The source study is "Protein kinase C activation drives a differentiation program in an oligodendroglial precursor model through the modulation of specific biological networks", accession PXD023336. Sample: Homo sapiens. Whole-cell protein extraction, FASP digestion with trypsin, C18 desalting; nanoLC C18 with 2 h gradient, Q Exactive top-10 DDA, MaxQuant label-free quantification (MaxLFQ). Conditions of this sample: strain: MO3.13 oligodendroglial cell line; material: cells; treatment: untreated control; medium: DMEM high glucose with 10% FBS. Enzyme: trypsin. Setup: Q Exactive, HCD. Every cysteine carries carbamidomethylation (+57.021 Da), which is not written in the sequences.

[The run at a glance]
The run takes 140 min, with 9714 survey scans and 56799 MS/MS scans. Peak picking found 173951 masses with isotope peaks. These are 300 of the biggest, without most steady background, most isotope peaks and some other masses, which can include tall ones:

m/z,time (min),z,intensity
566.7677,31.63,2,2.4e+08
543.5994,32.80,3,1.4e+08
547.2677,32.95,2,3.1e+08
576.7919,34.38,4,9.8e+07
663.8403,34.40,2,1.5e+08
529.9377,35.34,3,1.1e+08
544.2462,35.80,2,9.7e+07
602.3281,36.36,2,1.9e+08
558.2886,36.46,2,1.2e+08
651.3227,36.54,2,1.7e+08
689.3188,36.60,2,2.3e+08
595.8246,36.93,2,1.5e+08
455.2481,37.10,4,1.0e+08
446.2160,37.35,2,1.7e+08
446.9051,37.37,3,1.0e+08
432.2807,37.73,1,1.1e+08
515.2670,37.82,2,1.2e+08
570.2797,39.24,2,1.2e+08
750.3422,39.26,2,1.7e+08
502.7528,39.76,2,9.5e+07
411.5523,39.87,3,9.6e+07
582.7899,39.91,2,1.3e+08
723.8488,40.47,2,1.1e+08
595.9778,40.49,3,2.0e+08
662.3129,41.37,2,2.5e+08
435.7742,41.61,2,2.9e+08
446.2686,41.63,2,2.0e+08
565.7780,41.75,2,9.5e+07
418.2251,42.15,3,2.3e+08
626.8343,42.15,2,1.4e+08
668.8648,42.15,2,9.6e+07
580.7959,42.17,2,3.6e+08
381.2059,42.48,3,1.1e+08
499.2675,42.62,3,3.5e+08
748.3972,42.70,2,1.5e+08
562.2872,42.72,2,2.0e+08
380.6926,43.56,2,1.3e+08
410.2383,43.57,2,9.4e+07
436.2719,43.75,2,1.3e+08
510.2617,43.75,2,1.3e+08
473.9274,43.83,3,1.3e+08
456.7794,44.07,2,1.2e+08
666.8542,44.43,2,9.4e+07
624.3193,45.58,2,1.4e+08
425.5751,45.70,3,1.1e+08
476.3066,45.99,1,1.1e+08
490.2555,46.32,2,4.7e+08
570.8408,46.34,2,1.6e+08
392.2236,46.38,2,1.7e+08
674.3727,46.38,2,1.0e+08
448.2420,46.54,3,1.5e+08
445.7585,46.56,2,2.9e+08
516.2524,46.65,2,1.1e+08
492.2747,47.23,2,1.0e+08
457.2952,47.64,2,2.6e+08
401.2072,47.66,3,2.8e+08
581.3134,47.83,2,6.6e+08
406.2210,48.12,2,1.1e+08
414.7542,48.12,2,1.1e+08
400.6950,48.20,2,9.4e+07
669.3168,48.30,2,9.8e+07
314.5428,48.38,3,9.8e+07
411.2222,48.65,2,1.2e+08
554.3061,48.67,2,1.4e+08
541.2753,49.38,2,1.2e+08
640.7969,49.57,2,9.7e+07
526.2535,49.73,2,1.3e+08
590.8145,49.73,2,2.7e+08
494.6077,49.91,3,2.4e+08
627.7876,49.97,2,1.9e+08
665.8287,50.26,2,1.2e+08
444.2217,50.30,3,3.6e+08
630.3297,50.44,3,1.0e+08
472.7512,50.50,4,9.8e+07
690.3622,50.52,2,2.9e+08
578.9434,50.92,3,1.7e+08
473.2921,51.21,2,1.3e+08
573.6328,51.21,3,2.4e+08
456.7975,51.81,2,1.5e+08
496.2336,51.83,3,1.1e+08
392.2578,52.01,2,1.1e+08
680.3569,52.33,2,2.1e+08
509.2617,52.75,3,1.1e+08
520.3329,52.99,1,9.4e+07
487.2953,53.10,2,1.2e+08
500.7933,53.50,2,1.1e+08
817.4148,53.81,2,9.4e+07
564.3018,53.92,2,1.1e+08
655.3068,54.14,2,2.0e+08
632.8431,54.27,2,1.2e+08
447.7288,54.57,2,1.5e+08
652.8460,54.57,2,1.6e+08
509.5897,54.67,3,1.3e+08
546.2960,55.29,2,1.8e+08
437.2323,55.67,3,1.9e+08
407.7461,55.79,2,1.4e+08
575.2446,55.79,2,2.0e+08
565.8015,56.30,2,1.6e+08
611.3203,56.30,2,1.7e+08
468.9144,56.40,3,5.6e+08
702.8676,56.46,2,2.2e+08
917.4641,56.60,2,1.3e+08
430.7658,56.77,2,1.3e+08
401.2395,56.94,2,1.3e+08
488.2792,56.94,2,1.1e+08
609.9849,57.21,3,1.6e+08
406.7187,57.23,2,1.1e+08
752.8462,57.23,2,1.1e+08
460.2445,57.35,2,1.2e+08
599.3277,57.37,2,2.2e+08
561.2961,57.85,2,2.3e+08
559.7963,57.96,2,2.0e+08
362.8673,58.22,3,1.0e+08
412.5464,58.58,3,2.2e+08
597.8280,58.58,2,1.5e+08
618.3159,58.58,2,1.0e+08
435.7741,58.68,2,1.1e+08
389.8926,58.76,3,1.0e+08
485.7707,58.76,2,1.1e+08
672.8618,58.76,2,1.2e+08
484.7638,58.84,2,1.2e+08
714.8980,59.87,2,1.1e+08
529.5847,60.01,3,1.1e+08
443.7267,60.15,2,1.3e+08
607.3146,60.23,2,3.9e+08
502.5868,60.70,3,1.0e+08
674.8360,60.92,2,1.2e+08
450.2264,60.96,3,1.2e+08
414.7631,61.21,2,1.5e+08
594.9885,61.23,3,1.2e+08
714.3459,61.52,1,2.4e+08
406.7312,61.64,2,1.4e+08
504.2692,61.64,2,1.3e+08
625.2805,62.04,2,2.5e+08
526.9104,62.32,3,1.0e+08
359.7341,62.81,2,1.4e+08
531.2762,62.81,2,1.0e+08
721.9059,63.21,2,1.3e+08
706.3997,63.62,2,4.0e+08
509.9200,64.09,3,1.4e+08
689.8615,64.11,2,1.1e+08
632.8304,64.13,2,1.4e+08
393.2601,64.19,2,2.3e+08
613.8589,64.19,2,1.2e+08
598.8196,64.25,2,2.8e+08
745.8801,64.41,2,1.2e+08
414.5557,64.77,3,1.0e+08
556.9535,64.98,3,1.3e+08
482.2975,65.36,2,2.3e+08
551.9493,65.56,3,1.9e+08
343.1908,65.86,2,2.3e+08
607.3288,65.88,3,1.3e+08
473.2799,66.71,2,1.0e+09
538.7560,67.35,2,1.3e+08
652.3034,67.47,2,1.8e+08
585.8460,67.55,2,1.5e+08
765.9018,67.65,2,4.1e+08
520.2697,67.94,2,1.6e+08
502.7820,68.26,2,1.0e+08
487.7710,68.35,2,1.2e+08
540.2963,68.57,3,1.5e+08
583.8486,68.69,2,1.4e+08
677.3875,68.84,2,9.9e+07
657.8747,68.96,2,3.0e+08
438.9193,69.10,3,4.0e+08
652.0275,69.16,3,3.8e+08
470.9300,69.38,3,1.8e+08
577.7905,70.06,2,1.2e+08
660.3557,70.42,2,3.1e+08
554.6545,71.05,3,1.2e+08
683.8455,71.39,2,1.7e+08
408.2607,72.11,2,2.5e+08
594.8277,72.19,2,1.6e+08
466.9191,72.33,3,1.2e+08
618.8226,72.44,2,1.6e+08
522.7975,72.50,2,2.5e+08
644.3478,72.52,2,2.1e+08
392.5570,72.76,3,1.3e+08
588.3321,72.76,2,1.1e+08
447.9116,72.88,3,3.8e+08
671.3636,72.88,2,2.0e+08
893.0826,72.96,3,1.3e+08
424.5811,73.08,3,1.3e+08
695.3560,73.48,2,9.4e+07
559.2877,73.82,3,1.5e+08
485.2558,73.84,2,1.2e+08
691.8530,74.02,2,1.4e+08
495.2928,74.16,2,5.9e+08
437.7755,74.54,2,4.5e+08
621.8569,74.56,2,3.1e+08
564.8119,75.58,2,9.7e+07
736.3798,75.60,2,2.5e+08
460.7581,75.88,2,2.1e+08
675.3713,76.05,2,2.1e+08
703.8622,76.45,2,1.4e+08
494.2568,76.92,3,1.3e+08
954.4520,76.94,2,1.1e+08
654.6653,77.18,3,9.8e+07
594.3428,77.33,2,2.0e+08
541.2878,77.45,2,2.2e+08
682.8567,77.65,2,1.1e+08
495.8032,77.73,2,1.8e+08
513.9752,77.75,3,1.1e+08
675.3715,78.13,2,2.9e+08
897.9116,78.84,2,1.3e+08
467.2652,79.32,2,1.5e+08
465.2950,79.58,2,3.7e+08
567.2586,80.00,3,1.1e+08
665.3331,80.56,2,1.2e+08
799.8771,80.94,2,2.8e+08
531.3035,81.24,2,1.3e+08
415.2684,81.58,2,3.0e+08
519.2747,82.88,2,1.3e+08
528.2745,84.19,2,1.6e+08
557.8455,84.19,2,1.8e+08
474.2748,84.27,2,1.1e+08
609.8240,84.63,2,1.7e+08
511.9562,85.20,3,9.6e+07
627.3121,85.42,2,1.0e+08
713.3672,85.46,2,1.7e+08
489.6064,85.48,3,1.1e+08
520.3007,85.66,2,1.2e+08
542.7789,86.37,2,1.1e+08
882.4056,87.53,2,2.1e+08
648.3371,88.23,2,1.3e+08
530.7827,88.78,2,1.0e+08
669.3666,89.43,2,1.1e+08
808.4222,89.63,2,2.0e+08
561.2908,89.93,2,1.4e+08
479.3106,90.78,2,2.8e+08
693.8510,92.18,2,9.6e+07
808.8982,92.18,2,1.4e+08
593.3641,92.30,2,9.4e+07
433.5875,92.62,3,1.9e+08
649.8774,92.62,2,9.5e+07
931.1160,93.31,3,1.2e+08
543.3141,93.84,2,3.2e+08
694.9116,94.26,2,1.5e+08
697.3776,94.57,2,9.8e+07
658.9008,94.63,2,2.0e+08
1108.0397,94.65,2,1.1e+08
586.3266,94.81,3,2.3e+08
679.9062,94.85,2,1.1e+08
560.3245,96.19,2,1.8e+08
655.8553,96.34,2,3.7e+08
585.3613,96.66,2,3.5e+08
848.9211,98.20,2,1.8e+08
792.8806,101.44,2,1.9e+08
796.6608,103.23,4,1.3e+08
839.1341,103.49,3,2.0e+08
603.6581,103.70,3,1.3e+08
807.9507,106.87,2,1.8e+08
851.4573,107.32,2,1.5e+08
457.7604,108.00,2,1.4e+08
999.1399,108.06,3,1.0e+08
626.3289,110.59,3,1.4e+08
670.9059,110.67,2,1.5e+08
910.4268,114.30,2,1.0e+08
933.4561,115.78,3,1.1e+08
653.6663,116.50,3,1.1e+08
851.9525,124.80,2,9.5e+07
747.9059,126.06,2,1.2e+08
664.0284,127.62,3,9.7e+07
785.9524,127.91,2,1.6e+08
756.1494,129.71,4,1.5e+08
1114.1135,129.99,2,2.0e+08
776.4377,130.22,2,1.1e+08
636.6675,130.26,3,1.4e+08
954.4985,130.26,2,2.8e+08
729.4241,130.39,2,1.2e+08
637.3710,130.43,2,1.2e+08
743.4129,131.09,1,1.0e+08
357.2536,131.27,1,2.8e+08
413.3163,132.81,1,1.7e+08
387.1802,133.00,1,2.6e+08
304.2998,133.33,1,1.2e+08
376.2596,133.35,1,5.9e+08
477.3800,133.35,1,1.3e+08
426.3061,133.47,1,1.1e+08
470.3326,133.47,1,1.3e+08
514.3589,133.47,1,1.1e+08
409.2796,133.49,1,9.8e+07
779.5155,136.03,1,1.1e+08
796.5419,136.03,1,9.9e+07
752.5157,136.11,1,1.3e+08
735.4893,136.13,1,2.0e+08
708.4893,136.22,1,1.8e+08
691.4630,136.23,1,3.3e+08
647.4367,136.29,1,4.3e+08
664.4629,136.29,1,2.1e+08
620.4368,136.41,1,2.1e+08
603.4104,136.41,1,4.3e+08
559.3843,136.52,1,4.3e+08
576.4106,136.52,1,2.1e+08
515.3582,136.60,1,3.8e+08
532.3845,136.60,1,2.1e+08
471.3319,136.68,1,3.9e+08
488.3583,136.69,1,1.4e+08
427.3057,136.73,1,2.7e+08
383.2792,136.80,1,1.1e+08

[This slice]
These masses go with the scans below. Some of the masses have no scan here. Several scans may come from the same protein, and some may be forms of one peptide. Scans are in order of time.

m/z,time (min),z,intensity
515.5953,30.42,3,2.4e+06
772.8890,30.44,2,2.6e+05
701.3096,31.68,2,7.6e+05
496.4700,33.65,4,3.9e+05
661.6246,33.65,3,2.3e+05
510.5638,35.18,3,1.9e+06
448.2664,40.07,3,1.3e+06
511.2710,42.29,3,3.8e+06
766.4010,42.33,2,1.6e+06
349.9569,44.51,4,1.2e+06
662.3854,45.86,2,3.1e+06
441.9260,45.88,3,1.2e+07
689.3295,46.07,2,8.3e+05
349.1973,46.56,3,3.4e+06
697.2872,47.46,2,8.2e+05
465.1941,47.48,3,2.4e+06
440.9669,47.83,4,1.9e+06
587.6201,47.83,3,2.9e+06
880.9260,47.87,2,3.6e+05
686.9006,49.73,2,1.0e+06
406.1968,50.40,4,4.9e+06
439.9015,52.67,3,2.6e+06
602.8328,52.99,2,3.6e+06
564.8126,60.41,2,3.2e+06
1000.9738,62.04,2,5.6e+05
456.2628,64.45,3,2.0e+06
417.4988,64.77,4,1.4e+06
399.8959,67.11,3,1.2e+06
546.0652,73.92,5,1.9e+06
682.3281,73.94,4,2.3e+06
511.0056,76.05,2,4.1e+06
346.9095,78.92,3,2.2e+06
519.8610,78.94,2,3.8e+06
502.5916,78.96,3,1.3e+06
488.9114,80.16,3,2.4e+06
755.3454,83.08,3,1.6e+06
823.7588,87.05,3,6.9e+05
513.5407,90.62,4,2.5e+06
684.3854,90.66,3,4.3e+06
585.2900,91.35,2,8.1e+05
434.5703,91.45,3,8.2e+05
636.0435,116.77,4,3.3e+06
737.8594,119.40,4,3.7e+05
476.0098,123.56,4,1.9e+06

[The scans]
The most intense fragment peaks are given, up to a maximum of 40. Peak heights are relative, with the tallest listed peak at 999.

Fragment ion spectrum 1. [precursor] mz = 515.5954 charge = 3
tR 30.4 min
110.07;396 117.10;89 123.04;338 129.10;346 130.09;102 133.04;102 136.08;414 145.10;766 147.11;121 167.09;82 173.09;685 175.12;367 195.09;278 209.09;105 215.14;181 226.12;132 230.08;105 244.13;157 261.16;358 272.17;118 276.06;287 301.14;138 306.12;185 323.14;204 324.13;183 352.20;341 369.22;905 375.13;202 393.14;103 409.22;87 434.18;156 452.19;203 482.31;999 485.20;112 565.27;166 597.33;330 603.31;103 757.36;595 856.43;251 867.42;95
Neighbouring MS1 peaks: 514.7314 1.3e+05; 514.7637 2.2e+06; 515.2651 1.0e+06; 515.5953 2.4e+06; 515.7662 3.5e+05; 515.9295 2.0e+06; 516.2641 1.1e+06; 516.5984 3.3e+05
Rank 1: IEGHQLTYDNINK
Confidence: 90%
Marked peaks:
- 110.07: Imm-H
- 129.10: y1-H2O
- 130.09: y1-NH3
- 136.08: Imm-Y
- 147.11: y1
- 215.14: a2
- 244.13: y2-NH3
- 261.16: y2
- 565.27: b5
- 603.31: y5
- 867.42: y7
Further peaks fit a co-eluting peptide: TAVCDIPPR (2+), giving b2 173.09, y1 175.12, y2 272.17, y3 369.22, y4 482.31, y5 597.33, y6 757.36, y7 856.43

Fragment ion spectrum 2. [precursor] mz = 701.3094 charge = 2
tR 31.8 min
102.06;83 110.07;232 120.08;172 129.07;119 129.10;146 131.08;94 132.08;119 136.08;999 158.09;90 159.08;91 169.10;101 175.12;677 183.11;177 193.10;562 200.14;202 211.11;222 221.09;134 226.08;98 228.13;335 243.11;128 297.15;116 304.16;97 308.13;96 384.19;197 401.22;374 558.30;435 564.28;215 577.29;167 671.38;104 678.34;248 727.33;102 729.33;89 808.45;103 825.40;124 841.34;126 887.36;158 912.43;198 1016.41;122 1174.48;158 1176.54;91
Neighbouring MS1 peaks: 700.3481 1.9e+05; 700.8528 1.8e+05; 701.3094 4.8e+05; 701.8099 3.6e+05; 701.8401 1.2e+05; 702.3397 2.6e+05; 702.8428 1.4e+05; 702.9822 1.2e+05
Rank 1: LNSAECYYPER
Confidence: 99%
Marked peaks:
- 102.06: Imm-E
- 131.08: int(SA-CO)
- 136.08: Imm-Y
- 158.09: y1-NH3
- 159.08: int(SA)
- 175.12: y1
- 200.14: a2
- 211.11: b2-NH3
- 228.13: b2
- 297.15: b3-H2O
- 304.16: y2
- 384.19: y3-NH3
- 401.22: y3
- 564.28: y4
- 727.33: y5
- 887.36: y6
- 1016.41: y7
- 1174.48: y9

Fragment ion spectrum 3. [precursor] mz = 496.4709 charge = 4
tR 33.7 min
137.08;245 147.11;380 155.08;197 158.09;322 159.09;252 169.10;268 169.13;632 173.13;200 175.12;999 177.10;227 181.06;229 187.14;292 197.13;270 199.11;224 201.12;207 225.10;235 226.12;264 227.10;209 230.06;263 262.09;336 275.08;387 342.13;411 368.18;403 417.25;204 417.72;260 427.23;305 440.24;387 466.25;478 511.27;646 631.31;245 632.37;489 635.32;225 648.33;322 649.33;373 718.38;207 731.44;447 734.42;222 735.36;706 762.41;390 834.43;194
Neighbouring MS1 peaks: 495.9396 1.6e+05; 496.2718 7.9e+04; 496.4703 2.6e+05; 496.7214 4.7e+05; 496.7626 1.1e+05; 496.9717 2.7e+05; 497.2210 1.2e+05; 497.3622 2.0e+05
Rank 1: CNPEDCLYPVSHAHQR
Confidence: 99%
Marked peaks:
- 158.09: y1-NH3
- 175.12: y1
- 275.08: b2
- 342.13: int(PED)
- 368.18: y6++
- 417.72: y7++
- 440.24: y3
- 466.25: y8++
- 511.27: y4
- 631.31: y5-NH3
- 648.33: y5
- 735.36: y6
- 834.43: y7

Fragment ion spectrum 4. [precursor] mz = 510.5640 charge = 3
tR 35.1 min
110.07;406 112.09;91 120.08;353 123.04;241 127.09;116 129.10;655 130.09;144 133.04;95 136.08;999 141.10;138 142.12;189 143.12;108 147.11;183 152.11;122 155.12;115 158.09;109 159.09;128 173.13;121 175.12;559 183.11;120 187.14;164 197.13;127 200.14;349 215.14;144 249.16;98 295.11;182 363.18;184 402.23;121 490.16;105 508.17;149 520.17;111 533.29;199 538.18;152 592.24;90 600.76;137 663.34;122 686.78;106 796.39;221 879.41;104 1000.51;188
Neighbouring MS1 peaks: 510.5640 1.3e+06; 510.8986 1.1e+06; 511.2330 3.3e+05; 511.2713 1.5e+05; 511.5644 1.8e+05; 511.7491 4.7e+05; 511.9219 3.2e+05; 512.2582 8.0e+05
Rank 1: LTDCVVMRDPASK + a calcium ion in place of two protons (+37.947 Da) (site open)
Confidence: 40%
Marked peaks:
- 112.09: Imm-R-NH3
- 129.10: y1-H2O
- 130.09: y1-NH3
- 133.04: Imm-C(cam)
- 147.11: y1
- 187.14: a2
- 197.13: b2-H2O
- 215.14: b2
- 402.23: y4
- 538.18: y5-NH3
- 592.24: y10-NH3++
- 600.76: y10++

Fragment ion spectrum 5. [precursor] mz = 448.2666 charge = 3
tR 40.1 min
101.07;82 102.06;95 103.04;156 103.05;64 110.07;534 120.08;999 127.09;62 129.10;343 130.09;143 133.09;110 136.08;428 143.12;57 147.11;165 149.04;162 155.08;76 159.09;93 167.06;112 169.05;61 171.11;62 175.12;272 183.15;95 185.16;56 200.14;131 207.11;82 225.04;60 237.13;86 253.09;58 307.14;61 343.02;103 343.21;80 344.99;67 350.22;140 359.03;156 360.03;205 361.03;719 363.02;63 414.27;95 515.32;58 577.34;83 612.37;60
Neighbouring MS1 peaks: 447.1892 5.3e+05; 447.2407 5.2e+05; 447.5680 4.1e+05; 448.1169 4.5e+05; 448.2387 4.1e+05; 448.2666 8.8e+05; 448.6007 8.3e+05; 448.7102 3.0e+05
Rank 1: LVHVAGPGPTGPIK
Confidence: 90%
Marked peaks:
- 110.07: Imm-H
- 129.10: y1-H2O
- 130.09: y1-NH3
- 147.11: y1
- 185.16: a2
- 350.22: b3
- 414.27: y4
- 515.32: y5
- 577.34: b6
- 612.37: y6

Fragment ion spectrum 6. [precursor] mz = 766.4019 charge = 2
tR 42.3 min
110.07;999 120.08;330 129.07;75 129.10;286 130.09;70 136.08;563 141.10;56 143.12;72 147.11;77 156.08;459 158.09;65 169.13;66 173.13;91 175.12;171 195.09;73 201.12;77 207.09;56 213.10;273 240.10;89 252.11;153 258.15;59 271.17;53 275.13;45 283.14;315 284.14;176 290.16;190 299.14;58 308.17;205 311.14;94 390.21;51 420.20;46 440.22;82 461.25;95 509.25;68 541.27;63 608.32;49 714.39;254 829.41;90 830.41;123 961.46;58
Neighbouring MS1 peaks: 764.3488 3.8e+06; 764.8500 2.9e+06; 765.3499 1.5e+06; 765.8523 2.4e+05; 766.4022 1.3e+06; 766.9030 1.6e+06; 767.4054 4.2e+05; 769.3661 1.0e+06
Rank 1: AVHNSVAAQLTGVAGH
Confidence: 99%
Marked peaks:
- 110.07: Imm-H
- 129.07: int(AG)
- 143.12: a2
- 156.08: y1
- 195.09: y2-H2O
- 213.10: y2
- 252.11: int(HN)
- 258.15: int(SVA)
- 284.14: y3
- 290.16: b3-H2O
- 308.17: b3
- 440.22: y5
- 509.25: b5
- 541.27: y6
- 608.32: b6

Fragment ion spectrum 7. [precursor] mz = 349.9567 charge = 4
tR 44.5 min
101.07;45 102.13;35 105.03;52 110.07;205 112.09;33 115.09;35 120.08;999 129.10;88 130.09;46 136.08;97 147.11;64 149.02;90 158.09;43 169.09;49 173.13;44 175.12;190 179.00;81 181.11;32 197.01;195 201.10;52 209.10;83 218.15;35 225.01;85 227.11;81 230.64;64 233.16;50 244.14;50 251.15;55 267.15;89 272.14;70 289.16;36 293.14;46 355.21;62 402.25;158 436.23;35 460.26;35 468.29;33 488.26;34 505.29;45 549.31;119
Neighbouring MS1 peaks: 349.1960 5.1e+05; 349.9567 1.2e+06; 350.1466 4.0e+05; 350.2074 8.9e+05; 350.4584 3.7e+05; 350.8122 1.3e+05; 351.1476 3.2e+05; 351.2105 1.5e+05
Rank 1: LSRPFQSIIHAK
Confidence: 90%
Marked peaks:
- 101.07: Imm-Q
- 110.07: Imm-H
- 112.09: Imm-R-NH3
- 120.08: Imm-F
- 129.10: y1-H2O
- 130.09: y1-NH3
- 147.11: y1
- 173.13: a2
- 218.15: y2
- 355.21: y3
- 468.29: y4
- 488.26: int(SRPF)

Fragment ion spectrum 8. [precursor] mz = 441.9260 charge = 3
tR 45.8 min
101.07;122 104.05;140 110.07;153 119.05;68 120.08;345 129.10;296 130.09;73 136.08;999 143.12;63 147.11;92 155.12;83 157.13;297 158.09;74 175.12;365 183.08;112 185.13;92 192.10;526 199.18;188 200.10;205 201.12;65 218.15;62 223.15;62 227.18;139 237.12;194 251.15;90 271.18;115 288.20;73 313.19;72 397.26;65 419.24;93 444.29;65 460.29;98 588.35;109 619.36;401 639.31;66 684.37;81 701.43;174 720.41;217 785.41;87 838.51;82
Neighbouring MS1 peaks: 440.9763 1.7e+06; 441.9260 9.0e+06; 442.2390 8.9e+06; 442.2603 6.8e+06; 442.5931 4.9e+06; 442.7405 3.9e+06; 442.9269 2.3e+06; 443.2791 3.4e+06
Rank 1: ILAQITGTEHLK
Confidence: 90%
Marked peaks:
- 101.07: Imm-Q
- 110.07: Imm-H
- 129.10: y1-H2O
- 130.09: y1-NH3
- 147.11: y1
- 199.18: a2
- 227.18: b2
- 397.26: y3
- 684.37: y6
- 785.41: y7

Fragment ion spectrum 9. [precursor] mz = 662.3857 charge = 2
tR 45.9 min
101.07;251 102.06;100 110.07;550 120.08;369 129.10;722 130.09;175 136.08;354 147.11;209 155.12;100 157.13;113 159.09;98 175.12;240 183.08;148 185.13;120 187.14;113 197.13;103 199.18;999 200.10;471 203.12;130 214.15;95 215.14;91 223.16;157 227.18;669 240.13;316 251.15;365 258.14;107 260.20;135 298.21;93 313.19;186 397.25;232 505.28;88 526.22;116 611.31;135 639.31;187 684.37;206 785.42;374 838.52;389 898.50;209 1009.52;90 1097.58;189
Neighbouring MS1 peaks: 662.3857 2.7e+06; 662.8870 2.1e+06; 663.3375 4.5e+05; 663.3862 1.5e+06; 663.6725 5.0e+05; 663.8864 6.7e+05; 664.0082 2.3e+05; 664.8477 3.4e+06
Same neutral mass as scan 8, at another charge and at about the same time. Recurring here: that scan's b2, y1, y3, y6 and y7.
Rank 1: ILAQITGTEHLK
Confidence: 99%
Marked peaks:
- 101.07: Imm-Q
- 102.06: Imm-E
- 110.07: Imm-H
- 129.10: y1-H2O
- 130.09: y1-NH3
- 147.11: y1
- 157.13: int(LA-CO)
- 185.13: int(LA)
- 187.14: int(IT-CO)
- 197.13: int(IT-H2O)
- 199.18: a2
- 200.10: int(AQ)
- 215.14: int(IT)
- 223.16: int(HL-CO)
- 227.18: b2
- 251.15: int(HL)
- 260.20: y2
- 298.21: b3
- 313.19: int(LAQ)
- 397.25: y3
- 505.28: y9-NH3++
- 684.37: y6
- 785.42: y7
- 898.50: y8
- 1009.52: y9-NH3
- 1097.58: y10

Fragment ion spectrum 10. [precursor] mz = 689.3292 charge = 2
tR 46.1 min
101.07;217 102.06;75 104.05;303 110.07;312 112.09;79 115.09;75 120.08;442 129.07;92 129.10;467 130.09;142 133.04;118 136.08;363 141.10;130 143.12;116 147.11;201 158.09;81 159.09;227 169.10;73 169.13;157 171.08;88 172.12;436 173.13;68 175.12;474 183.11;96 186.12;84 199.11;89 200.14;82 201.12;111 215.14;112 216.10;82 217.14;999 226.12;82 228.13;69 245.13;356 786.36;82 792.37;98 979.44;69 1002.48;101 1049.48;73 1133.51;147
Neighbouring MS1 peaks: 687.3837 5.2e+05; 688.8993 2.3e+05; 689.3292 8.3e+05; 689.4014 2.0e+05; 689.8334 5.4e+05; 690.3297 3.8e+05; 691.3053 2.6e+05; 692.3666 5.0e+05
Rank 1: ISQAWCETNLR
Confidence: 90%
Marked peaks:
- 101.07: Imm-Q
- 102.06: Imm-E
- 112.09: Imm-R-NH3
- 133.04: Imm-C(cam)
- 158.09: y1-NH3
- 159.09: Imm-W
- 173.13: a2
- 175.12: y1
- 183.11: b2-H2O
- 201.12: b2
- 792.37: y6
- 1049.48: y8

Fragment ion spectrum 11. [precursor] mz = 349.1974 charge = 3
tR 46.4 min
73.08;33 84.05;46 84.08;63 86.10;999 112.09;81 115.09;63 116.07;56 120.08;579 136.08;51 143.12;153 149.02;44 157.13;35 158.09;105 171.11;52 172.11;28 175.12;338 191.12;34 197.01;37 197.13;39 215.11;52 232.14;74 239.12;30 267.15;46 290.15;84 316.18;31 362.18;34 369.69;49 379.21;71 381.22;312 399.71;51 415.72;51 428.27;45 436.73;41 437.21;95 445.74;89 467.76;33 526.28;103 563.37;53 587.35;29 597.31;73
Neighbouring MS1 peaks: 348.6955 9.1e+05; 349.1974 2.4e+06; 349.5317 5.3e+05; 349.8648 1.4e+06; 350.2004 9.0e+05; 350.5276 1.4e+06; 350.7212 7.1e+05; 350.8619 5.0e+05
Rank 1: ELRPLFDR
Confidence: 90%
Marked peaks:
- 84.05: Imm-E-H2O
- 86.10: Imm-L/I
- 112.09: Imm-R-NH3
- 120.08: Imm-F
- 158.09: y1-NH3
- 175.12: y1
- 191.12: b3-H2O++
- 290.15: y2
- 381.22: b3-H2O
- 437.21: y3

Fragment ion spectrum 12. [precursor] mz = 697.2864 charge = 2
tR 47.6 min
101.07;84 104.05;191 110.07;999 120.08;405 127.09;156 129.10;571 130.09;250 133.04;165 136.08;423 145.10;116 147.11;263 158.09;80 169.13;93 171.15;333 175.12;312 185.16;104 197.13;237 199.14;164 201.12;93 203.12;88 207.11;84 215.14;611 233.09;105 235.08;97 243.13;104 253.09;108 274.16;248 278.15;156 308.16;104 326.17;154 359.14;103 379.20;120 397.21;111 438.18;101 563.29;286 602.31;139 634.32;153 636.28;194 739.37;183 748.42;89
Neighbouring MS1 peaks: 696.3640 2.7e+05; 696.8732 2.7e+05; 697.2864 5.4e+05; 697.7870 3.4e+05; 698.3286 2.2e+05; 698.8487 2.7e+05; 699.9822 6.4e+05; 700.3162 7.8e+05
Rank 1: FGHDWDPTCMK
Confidence: 90%
Marked peaks:
- 104.05: Imm-M
- 110.07: Imm-H
- 120.08: Imm-F
- 129.10: y1-H2O
- 130.09: y1-NH3
- 133.04: Imm-C(cam)
- 147.11: y1
- 278.15: y2
- 359.14: int(PTC)
- 438.18: y3
- 636.28: y5

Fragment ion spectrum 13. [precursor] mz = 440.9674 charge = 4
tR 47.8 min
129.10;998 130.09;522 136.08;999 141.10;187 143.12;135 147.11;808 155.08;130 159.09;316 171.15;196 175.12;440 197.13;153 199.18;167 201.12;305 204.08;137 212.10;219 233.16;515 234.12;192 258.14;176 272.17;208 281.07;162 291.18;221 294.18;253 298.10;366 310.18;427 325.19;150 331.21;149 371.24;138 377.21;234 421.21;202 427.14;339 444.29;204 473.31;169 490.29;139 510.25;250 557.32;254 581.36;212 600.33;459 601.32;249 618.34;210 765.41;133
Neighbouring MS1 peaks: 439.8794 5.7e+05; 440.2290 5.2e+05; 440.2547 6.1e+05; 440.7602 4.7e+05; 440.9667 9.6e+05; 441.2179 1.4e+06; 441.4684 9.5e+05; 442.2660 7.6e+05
Rank 1: CHEMKPNLGAIAEYK
Confidence: 90%
Marked peaks:
- 129.10: y1-H2O
- 130.09: y1-NH3
- 136.08: Imm-Y
- 147.11: y1
- 298.10: b2
- 310.18: y2
- 325.19: int(PNL)
- 421.21: y3-H2O
- 427.14: b3
- 510.25: y4

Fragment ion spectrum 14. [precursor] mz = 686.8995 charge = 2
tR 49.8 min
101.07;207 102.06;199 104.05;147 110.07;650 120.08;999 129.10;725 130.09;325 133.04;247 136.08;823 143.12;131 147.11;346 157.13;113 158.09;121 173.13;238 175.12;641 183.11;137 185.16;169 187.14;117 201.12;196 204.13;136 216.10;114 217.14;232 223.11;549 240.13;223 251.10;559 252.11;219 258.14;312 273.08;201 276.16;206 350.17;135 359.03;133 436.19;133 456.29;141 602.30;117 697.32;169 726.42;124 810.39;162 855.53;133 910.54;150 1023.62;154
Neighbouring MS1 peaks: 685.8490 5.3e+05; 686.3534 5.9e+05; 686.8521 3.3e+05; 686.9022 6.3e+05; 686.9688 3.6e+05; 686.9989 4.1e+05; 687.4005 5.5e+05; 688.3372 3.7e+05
Rank 1: SYVLALGRPTPAK
Confidence: 90%
Marked peaks:
- 129.10: y1-H2O
- 130.09: y1-NH3
- 136.08: Imm-Y
- 147.11: y1
- 201.12: y2-NH3
- 223.11: a2
- 251.10: b2
- 350.17: b3
- 726.42: y7
- 910.54: y9
- 1023.62: y10

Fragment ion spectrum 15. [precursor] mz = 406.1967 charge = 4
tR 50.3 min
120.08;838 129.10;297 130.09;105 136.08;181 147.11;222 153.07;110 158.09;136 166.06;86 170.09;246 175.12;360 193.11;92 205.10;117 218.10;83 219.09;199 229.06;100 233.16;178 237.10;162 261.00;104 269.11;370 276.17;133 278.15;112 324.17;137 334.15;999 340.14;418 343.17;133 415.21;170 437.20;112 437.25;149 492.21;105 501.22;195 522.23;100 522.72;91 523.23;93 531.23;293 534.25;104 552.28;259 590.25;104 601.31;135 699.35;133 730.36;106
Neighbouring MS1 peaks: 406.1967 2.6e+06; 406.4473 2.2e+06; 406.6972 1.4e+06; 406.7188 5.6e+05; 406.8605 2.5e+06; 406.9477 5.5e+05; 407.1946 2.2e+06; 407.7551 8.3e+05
Rank 1: MHAPPINMESVHMK
Confidence: 99%
Marked peaks:
- 129.10: y1-H2O
- 130.09: y1-NH3
- 147.11: y1
- 269.11: b2
- 278.15: y2
- 324.17: b6++
- 340.14: b3
- 415.21: y3
- 437.20: b4
- 534.25: b5
- 601.31: y5
- 730.36: y6

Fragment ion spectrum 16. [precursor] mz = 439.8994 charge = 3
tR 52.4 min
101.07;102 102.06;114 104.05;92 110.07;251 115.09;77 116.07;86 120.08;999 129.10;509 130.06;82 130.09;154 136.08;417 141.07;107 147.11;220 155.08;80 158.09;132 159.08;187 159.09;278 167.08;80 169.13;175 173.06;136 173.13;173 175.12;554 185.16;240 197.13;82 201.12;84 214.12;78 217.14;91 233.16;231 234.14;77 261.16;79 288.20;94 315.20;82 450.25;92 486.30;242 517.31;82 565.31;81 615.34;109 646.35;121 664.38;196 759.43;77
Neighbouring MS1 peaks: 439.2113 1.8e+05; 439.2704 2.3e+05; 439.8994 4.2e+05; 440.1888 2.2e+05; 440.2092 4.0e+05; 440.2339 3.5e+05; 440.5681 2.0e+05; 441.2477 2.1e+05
Rank 1: DAQMLIEDVKR
Confidence: 90%
Marked peaks:
- 101.07: Imm-Q
- 102.06: Imm-E
- 104.05: Imm-M
- 158.09: y1-NH3
- 159.08: a2
- 175.12: y1
- 517.31: y4
- 646.35: y5
- 759.43: y6

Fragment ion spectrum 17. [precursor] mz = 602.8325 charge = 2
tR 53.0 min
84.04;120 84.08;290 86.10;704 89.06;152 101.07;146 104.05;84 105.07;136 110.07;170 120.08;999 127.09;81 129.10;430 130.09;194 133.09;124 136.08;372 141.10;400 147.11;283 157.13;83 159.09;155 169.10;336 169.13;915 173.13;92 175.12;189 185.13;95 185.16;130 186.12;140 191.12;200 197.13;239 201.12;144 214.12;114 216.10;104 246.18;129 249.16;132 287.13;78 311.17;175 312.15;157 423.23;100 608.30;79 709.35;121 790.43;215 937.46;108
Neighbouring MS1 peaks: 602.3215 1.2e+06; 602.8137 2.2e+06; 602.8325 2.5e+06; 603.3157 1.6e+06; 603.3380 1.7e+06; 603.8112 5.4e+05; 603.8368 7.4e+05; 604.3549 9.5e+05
Rank 1: none found

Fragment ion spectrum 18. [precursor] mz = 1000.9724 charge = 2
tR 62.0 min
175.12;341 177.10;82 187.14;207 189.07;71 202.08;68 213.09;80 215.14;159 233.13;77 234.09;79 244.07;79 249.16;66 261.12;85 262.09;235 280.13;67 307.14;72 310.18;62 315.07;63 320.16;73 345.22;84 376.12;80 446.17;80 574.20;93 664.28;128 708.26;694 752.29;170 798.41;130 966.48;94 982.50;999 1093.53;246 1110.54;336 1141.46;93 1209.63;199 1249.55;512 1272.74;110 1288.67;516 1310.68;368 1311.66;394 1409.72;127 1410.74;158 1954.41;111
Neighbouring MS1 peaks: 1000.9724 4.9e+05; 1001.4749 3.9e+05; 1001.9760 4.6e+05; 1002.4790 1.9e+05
Rank 1: CTNSEVTVQPSPYLSYR
Confidence: 99%
Marked peaks:
- 175.12: y1
- 202.08: int(NS)
- 233.13: int(PY-CO)
- 234.09: a2
- 244.07: b2-H2O
- 261.12: int(PY)
- 262.09: b2
- 376.12: b3
- 574.20: b5-H2O
- 798.41: y6
- 982.50: y8
- 1093.53: y9-NH3
- 1110.54: y9
- 1209.63: y10
- 1310.68: y11
- 1409.72: y12
- 1410.74: y12 isotope

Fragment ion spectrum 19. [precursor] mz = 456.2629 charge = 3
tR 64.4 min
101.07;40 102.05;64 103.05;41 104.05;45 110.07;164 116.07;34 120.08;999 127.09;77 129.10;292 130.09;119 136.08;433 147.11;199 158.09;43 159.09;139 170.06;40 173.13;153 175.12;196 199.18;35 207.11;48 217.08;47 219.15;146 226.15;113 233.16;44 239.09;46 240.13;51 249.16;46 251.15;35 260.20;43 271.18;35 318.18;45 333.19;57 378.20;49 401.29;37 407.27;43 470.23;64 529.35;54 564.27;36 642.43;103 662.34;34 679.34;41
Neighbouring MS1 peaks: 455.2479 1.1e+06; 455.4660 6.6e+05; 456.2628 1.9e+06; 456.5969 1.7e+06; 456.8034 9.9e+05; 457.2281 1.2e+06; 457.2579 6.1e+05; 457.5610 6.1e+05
Rank 1: LTYTM[Oxidation]ILNLLR
Confidence: 45%
Marked peaks:
- 104.05: Imm-M
- 136.08: Imm-Y
- 158.09: y1-NH3
- 175.12: y1
- 271.18: y2-NH3
- 378.20: b3
- 401.29: y3

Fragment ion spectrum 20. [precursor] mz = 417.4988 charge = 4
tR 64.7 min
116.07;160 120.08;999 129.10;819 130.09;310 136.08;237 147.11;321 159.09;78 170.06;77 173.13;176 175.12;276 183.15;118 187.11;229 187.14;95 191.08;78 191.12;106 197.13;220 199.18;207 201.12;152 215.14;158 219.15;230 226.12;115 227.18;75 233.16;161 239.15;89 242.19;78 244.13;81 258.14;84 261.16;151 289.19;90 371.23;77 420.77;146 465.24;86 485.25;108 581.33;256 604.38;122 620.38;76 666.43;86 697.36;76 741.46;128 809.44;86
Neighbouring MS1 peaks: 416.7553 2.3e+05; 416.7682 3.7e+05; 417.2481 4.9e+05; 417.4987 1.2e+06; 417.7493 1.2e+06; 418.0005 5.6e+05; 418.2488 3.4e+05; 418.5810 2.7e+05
Rank 1: ELLKDVEVVRPLEK
Confidence: 60%
Marked peaks:
- 129.10: y1-H2O
- 130.09: y1-NH3
- 147.11: y1
- 215.14: a2
- 258.14: y2-H2O
- 371.23: y6++
- 420.77: y7++
- 581.33: b5-H2O
- 741.46: y6
- 809.44: b7-H2O

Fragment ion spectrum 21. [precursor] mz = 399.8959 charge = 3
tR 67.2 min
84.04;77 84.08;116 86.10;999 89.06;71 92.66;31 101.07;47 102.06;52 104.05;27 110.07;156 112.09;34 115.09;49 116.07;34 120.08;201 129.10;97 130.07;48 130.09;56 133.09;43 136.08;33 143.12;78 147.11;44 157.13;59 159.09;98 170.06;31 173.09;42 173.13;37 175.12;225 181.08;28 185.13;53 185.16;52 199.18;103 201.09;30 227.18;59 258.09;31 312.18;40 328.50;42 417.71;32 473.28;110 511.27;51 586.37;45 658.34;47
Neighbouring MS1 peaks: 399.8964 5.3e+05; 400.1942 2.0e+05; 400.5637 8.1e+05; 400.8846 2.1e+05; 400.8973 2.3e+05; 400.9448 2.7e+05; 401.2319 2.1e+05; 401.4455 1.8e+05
Rank 1: LLLAEFAQHR
Confidence: 99%
Marked peaks:
- 84.04: Imm-E-H2O
- 86.10: Imm-L/I
- 101.07: Imm-Q
- 102.06: Imm-E
- 110.07: Imm-H
- 112.09: Imm-R-NH3
- 120.08: Imm-F
- 157.13: int(LA-CO)
- 173.09: int(AE-CO)
- 175.12: y1
- 185.13: int(LA)
- 199.18: a2
- 201.09: int(AE)
- 227.18: b2
- 312.18: y2
- 511.27: y4
- 658.34: y5

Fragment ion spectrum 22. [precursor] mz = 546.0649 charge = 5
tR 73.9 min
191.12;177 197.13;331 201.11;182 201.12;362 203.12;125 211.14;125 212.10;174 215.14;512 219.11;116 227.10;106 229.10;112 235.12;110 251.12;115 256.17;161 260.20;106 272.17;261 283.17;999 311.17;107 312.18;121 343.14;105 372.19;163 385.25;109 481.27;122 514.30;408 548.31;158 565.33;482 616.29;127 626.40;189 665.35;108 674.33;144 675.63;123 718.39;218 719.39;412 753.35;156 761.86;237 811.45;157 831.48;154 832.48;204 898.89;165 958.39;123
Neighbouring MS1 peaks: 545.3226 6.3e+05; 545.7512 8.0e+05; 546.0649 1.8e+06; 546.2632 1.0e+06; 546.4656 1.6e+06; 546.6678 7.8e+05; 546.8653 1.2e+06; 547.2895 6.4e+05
Rank 1: ELFALKPMNCPGHCLMFDHRPR
Confidence: 90%
Marked peaks:
- 191.12: int(FA-CO)
- 201.11: int(PM-CO)
- 215.14: a2
- 219.11: int(FA)
- 229.10: int(PM)
- 272.17: y2
- 283.17: y4++
- 343.14: int(PMN)
- 372.19: b3-H2O
- 548.31: y4-NH3
- 565.33: y4
- 616.29: y9++
- 675.63: y16+++
- 753.35: y12-NH3++
- 761.86: y12++
- 898.89: y14++

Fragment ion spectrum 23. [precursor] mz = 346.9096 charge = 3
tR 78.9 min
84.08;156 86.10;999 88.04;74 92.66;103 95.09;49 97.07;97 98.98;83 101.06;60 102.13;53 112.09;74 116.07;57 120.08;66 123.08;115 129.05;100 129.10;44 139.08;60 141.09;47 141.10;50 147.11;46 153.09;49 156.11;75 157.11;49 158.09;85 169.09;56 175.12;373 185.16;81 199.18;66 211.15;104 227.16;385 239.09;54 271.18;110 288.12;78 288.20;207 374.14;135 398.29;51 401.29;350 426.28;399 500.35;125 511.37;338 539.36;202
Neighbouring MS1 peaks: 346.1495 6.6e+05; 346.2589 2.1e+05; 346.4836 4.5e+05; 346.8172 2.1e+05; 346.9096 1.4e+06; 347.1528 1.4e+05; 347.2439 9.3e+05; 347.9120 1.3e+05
Rank 1: RVLGLVLLR
Confidence: 99%
Marked peaks:
- 86.10: Imm-L/I
- 112.09: Imm-R-NH3
- 120.08: b2-NH3++
- 157.11: y1-H2O
- 158.09: y1-NH3
- 175.12: y1
- 271.18: y2-NH3
- 288.20: y2
- 398.29: a4
- 401.29: y3
- 426.28: b4
- 500.35: y4
- 511.37: a5
- 539.36: b5

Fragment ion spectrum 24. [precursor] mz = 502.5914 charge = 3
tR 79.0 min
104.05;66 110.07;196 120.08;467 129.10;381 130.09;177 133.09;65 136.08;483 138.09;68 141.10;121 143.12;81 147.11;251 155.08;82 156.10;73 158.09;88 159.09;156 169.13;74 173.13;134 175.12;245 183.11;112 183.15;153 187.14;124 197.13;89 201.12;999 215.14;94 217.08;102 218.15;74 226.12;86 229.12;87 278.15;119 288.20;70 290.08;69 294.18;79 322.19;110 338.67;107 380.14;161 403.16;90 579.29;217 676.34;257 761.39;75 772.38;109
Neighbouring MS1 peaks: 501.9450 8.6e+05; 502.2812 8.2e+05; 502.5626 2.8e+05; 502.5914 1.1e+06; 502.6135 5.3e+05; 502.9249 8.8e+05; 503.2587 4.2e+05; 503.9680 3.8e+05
Rank 1: KWCELIPGAEFR
Confidence: 99%
Marked peaks:
- 120.08: Imm-F
- 158.09: b2++
- 159.09: Imm-W
- 175.12: y1
- 226.12: y3++
- 322.19: y2
- 338.67: y6++
- 403.16: int(CEL)
- 579.29: y5
- 676.34: y6

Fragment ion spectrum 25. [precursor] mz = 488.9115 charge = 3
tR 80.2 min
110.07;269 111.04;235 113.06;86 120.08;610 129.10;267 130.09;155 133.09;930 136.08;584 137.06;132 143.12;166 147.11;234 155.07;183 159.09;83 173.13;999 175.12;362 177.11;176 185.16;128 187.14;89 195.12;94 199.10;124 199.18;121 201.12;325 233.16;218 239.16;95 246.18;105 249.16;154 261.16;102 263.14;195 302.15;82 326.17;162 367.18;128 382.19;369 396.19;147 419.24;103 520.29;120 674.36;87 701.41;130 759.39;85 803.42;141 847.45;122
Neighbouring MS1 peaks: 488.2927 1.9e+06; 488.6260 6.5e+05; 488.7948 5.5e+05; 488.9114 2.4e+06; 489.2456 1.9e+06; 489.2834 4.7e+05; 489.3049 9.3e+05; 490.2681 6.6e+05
Rank 1: TFQDVATEISPEK
Confidence: 60%
Next best: M[Oxidation]IDKNLREDGEK selected as M+1 (prob. 10%)
More than one peptide fits the precursor and some of the fragments.
Marked peaks (top candidate):
- 120.08: Imm-F
- 129.10: y1-H2O
- 130.09: y1-NH3
- 147.11: y1
- 803.42: y7

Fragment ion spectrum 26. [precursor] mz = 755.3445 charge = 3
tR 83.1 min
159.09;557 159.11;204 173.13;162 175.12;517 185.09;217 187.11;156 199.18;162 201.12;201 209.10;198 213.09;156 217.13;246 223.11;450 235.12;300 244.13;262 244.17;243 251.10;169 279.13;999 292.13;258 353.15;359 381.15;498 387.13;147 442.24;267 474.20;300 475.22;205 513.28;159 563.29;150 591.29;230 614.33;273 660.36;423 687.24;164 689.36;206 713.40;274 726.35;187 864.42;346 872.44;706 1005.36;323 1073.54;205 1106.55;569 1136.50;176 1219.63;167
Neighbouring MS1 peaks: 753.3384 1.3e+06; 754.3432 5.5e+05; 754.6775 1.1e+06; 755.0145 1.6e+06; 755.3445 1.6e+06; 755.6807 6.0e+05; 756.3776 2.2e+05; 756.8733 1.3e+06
Rank 1: CPEQDGFGN[Deamidated]IASSWVTAHASK selected as M+1
Confidence: 50%
Next best: CPEQDGFGNIASSWVTAHASK selected as M+2 (prob. 35%)
A deamidated peptide is hard to tell from a heavier isotope of the unmodified one.
Marked peaks (top candidate):
- 159.09: Imm-W
- 387.13: b3
- 442.24: y4
- 513.28: y5
- 614.33: y6
- 687.24: b6
- 713.40: y7
- 1073.54: y10

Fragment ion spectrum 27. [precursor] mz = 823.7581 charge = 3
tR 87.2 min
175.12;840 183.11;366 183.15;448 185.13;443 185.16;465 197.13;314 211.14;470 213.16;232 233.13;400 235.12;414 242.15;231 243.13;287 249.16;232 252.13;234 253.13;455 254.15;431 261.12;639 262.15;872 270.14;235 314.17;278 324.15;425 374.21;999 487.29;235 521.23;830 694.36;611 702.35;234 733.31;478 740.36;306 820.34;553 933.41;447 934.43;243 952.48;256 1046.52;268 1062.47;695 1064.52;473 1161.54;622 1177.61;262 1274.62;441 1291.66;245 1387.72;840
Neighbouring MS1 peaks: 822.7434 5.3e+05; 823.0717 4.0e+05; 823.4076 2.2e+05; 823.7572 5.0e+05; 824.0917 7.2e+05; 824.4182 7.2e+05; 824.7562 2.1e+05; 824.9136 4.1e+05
Rank 1: LSAAPPEPATFPPFSGVRPQGMSK
Confidence: 60%
Marked peaks:
- 183.11: b2-H2O
- 254.15: b3-H2O
- 694.36: y13++
- 1046.52: y10
- 1064.52: b11-H2O
- 1387.72: y13

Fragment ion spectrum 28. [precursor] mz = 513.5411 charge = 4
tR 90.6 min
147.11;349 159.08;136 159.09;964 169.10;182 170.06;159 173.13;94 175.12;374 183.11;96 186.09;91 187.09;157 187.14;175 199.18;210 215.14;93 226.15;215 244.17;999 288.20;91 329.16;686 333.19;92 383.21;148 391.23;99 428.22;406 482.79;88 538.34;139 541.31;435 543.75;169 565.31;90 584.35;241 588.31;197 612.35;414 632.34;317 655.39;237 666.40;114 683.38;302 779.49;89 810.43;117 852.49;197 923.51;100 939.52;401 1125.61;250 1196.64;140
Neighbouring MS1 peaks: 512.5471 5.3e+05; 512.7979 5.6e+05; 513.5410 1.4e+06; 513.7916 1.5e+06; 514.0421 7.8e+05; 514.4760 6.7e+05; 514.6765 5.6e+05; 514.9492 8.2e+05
Rank 1: RGDVLAAWSGIRPLVTDPK
Confidence: 90%
Marked peaks:
- 147.11: y1
- 159.09: Imm-W
- 226.15: y2-H2O
- 244.17: y2
- 329.16: b3
- 333.19: b7-H2O++
- 428.22: b4
- 541.31: b5
- 584.35: a6
- 612.35: b6
- 655.39: a7
- 683.38: b7

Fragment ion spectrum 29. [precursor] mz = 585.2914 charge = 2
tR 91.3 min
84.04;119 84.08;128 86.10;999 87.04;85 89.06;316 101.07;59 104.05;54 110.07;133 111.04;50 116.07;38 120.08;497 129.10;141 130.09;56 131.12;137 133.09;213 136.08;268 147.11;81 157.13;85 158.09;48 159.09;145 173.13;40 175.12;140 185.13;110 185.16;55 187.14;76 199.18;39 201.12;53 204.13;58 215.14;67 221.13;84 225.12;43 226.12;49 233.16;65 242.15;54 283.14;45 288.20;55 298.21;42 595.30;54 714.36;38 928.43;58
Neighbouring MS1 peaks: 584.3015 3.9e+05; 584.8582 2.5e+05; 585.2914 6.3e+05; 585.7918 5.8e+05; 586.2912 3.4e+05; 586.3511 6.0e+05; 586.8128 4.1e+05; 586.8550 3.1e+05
Rank 1: LQGFEFWSR
Confidence: 90%
Marked peaks:
- 84.04: Imm-E-H2O
- 86.10: Imm-L/I
- 101.07: Imm-Q
- 120.08: Imm-F
- 158.09: y1-NH3
- 159.09: Imm-W
- 175.12: y1
- 225.12: b2-NH3
- 242.15: b2
- 595.30: y4
- 928.43: y7

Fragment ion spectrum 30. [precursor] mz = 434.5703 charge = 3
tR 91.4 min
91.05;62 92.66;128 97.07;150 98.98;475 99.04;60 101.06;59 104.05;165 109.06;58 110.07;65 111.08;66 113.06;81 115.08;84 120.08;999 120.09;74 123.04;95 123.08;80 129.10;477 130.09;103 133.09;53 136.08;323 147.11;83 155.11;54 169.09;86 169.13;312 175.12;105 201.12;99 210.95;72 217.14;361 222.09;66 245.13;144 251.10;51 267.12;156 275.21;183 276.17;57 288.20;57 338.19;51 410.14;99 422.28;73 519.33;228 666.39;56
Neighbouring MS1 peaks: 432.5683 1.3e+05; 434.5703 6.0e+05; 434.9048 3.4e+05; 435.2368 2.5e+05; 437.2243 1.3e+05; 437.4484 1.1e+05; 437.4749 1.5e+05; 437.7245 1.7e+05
Rank 1: IMYDIFPFKK
Confidence: 99%
Marked peaks:
- 104.05: Imm-M
- 120.08: Imm-F
- 129.10: y1-H2O
- 130.09: y1-NH3
- 136.08: Imm-Y
- 147.11: y1
- 217.14: a2
- 245.13: b2
- 275.21: y2
- 276.17: int(FK)
- 410.14: int(MYD)
- 422.28: y3
- 519.33: y4
- 666.39: y5

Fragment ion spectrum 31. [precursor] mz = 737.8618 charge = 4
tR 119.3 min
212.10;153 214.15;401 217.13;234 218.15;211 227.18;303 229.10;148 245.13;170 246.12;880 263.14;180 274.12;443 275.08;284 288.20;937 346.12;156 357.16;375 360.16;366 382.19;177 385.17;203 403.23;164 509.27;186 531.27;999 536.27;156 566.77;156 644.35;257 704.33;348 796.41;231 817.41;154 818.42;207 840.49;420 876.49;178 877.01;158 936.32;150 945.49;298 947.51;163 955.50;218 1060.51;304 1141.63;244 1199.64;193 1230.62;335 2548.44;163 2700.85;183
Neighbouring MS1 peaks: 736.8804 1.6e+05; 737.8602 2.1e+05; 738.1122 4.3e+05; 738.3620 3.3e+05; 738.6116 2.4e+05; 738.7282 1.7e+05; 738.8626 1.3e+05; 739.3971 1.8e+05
Rank 1: SWNCAPGPFHLFPHTPFDPVLPSEAK
Confidence: 90%
Marked peaks:
- 218.15: y2
- 246.12: a2
- 274.12: b2
- 346.12: int(NCA)
- 360.16: int(PFD)
- 382.19: int(PFH)
- 385.17: int(PSEA)
- 531.27: y5
- 644.35: y6
- 840.49: y8
- 955.50: y9
- 1199.64: y11

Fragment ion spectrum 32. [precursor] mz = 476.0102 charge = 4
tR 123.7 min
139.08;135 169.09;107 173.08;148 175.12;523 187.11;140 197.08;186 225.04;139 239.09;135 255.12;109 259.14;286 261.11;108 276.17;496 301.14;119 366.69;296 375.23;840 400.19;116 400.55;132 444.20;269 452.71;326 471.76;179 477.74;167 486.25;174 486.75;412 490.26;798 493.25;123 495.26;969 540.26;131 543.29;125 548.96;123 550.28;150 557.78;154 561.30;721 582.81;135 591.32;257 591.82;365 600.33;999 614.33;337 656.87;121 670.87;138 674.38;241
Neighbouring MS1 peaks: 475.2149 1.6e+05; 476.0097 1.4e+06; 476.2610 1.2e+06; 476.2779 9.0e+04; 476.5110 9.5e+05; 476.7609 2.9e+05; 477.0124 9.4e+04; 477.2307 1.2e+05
Rank 1: KEGGLGPLNIPLLADVTR, carrying a calcium ion in place of two protons (+37.947 Da) at an undetermined site
Confidence: 40%
Marked peaks:
- 175.12: y1
- 259.14: y2-NH3
- 276.17: y2
- 375.23: y3
- 444.20: b9-NH3++
- 452.71: b9++
- 471.76: prec-NH3++++
- 490.26: y4
- 543.29: y5-H2O
- 557.78: b11++
- 561.30: y5
- 614.33: b12++
- 670.87: b13++
- 674.38: y6

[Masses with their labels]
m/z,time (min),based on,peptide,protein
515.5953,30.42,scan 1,IEGHQLTYDNINK,COL19A1
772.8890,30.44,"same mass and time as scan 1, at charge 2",IEGHQLTYDNINK,COL19A1
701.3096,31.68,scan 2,LNSAECYYPER,KEAP1
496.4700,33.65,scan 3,CNPEDCLYPVSHAHQR,COL19A1
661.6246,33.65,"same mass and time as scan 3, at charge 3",CNPEDCLYPVSHAHQR,COL19A1
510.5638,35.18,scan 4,LTDCVVMRDPASK + a calcium ion in place of two protons (+37.947 Da) (site open) (only a guess),"HNRNPA2B1, if the peptide is right"
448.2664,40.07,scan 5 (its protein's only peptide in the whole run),LVHVAGPGPTGPIK,STK11IP (rests on one peptide)
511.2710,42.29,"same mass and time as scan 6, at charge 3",AVHNSVAAQLTGVAGH,ZCCHC3
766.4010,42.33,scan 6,AVHNSVAAQLTGVAGH,ZCCHC3
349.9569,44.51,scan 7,LSRPFQSIIHAK,MAPK14
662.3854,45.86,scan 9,ILAQITGTEHLK,PDLIM5
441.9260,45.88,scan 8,ILAQITGTEHLK,PDLIM5
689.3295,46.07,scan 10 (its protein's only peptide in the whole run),ISQAWCETNLR,RREB1 (rests on one peptide)
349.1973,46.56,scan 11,ELRPLFDR,COL19A1
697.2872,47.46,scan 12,FGHDWDPTCMK,TXNL4A
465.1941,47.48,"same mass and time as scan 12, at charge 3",FGHDWDPTCMK,TXNL4A
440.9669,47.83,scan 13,CHEMKPNLGAIAEYK,SMC4
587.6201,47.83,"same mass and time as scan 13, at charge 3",CHEMKPNLGAIAEYK,SMC4
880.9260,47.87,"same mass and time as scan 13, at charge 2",CHEMKPNLGAIAEYK,SMC4
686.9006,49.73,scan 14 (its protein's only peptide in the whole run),SYVLALGRPTPAK,DPH2 (rests on one peptide)
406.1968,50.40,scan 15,MHAPPINMESVHMK,ARCN1
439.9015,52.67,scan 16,DAQMLIEDVKR,SUPT6H
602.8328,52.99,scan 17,no label,-
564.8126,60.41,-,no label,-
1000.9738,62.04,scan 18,CTNSEVTVQPSPYLSYR,CDC123
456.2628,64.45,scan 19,LTYTM[Oxidation]ILNLLR (only a guess),"SKIC2, if the peptide is right"
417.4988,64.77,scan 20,ELLKDVEVVRPLEK (uncertain),"NES, if the peptide is right"
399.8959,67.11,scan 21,LLLAEFAQHR,HPS6
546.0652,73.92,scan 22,ELFALKPMNCPGHCLMFDHRPR,TARS1
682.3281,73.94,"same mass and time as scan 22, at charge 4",ELFALKPMNCPGHCLMFDHRPR,TARS1
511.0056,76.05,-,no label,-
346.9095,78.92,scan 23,RVLGLVLLR,SNRPB (or a close relative)
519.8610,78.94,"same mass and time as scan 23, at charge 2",RVLGLVLLR,SNRPB (or a close relative)
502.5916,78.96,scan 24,KWCELIPGAEFR,CDC123
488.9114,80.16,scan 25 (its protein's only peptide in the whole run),TFQDVATEISPEK (uncertain),"DNAAF19, if the peptide is right (rests on one peptide)"
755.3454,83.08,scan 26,CPEQDGFGN[Deamidated]IASSWVTAHASK selected as M+1 (uncertain),COL19A1
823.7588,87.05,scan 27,LSAAPPEPATFPPFSGVRPQGMSK (uncertain),"CXorf49, if the peptide is right"
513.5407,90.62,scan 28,RGDVLAAWSGIRPLVTDPK,GPD2
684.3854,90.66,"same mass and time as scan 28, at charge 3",RGDVLAAWSGIRPLVTDPK,GPD2
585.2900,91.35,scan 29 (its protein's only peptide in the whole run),LQGFEFWSR,DUS1L (rests on one peptide)
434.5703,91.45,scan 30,IMYDIFPFKK,INTS13
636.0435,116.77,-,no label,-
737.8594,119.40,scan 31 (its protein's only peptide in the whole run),SWNCAPGPFHLFPHTPFDPVLPSEAK,EXTL3 (rests on one peptide)
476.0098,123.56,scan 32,"KEGGLGPLNIPLLADVTR plus a calcium ion in place of two protons (+37.947 Da), site not determined (only a guess)","PRDX2, if the peptide is right"

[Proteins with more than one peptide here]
- Scans 1, 3, 11 and 26: 4 peptides of Collagen alpha-1(XIX) chain (COL19A1, Q14993). These scans cover residues 39-51, 162-169, 250-270 and 1123-1138 of its 1142 residues.
- Scans 18 and 24: 2 peptides of Translation initiation factor eIF2 assembly protein (CDC123, O75794). These scans cover residues 168-179 and 289-305 of its 336 residues.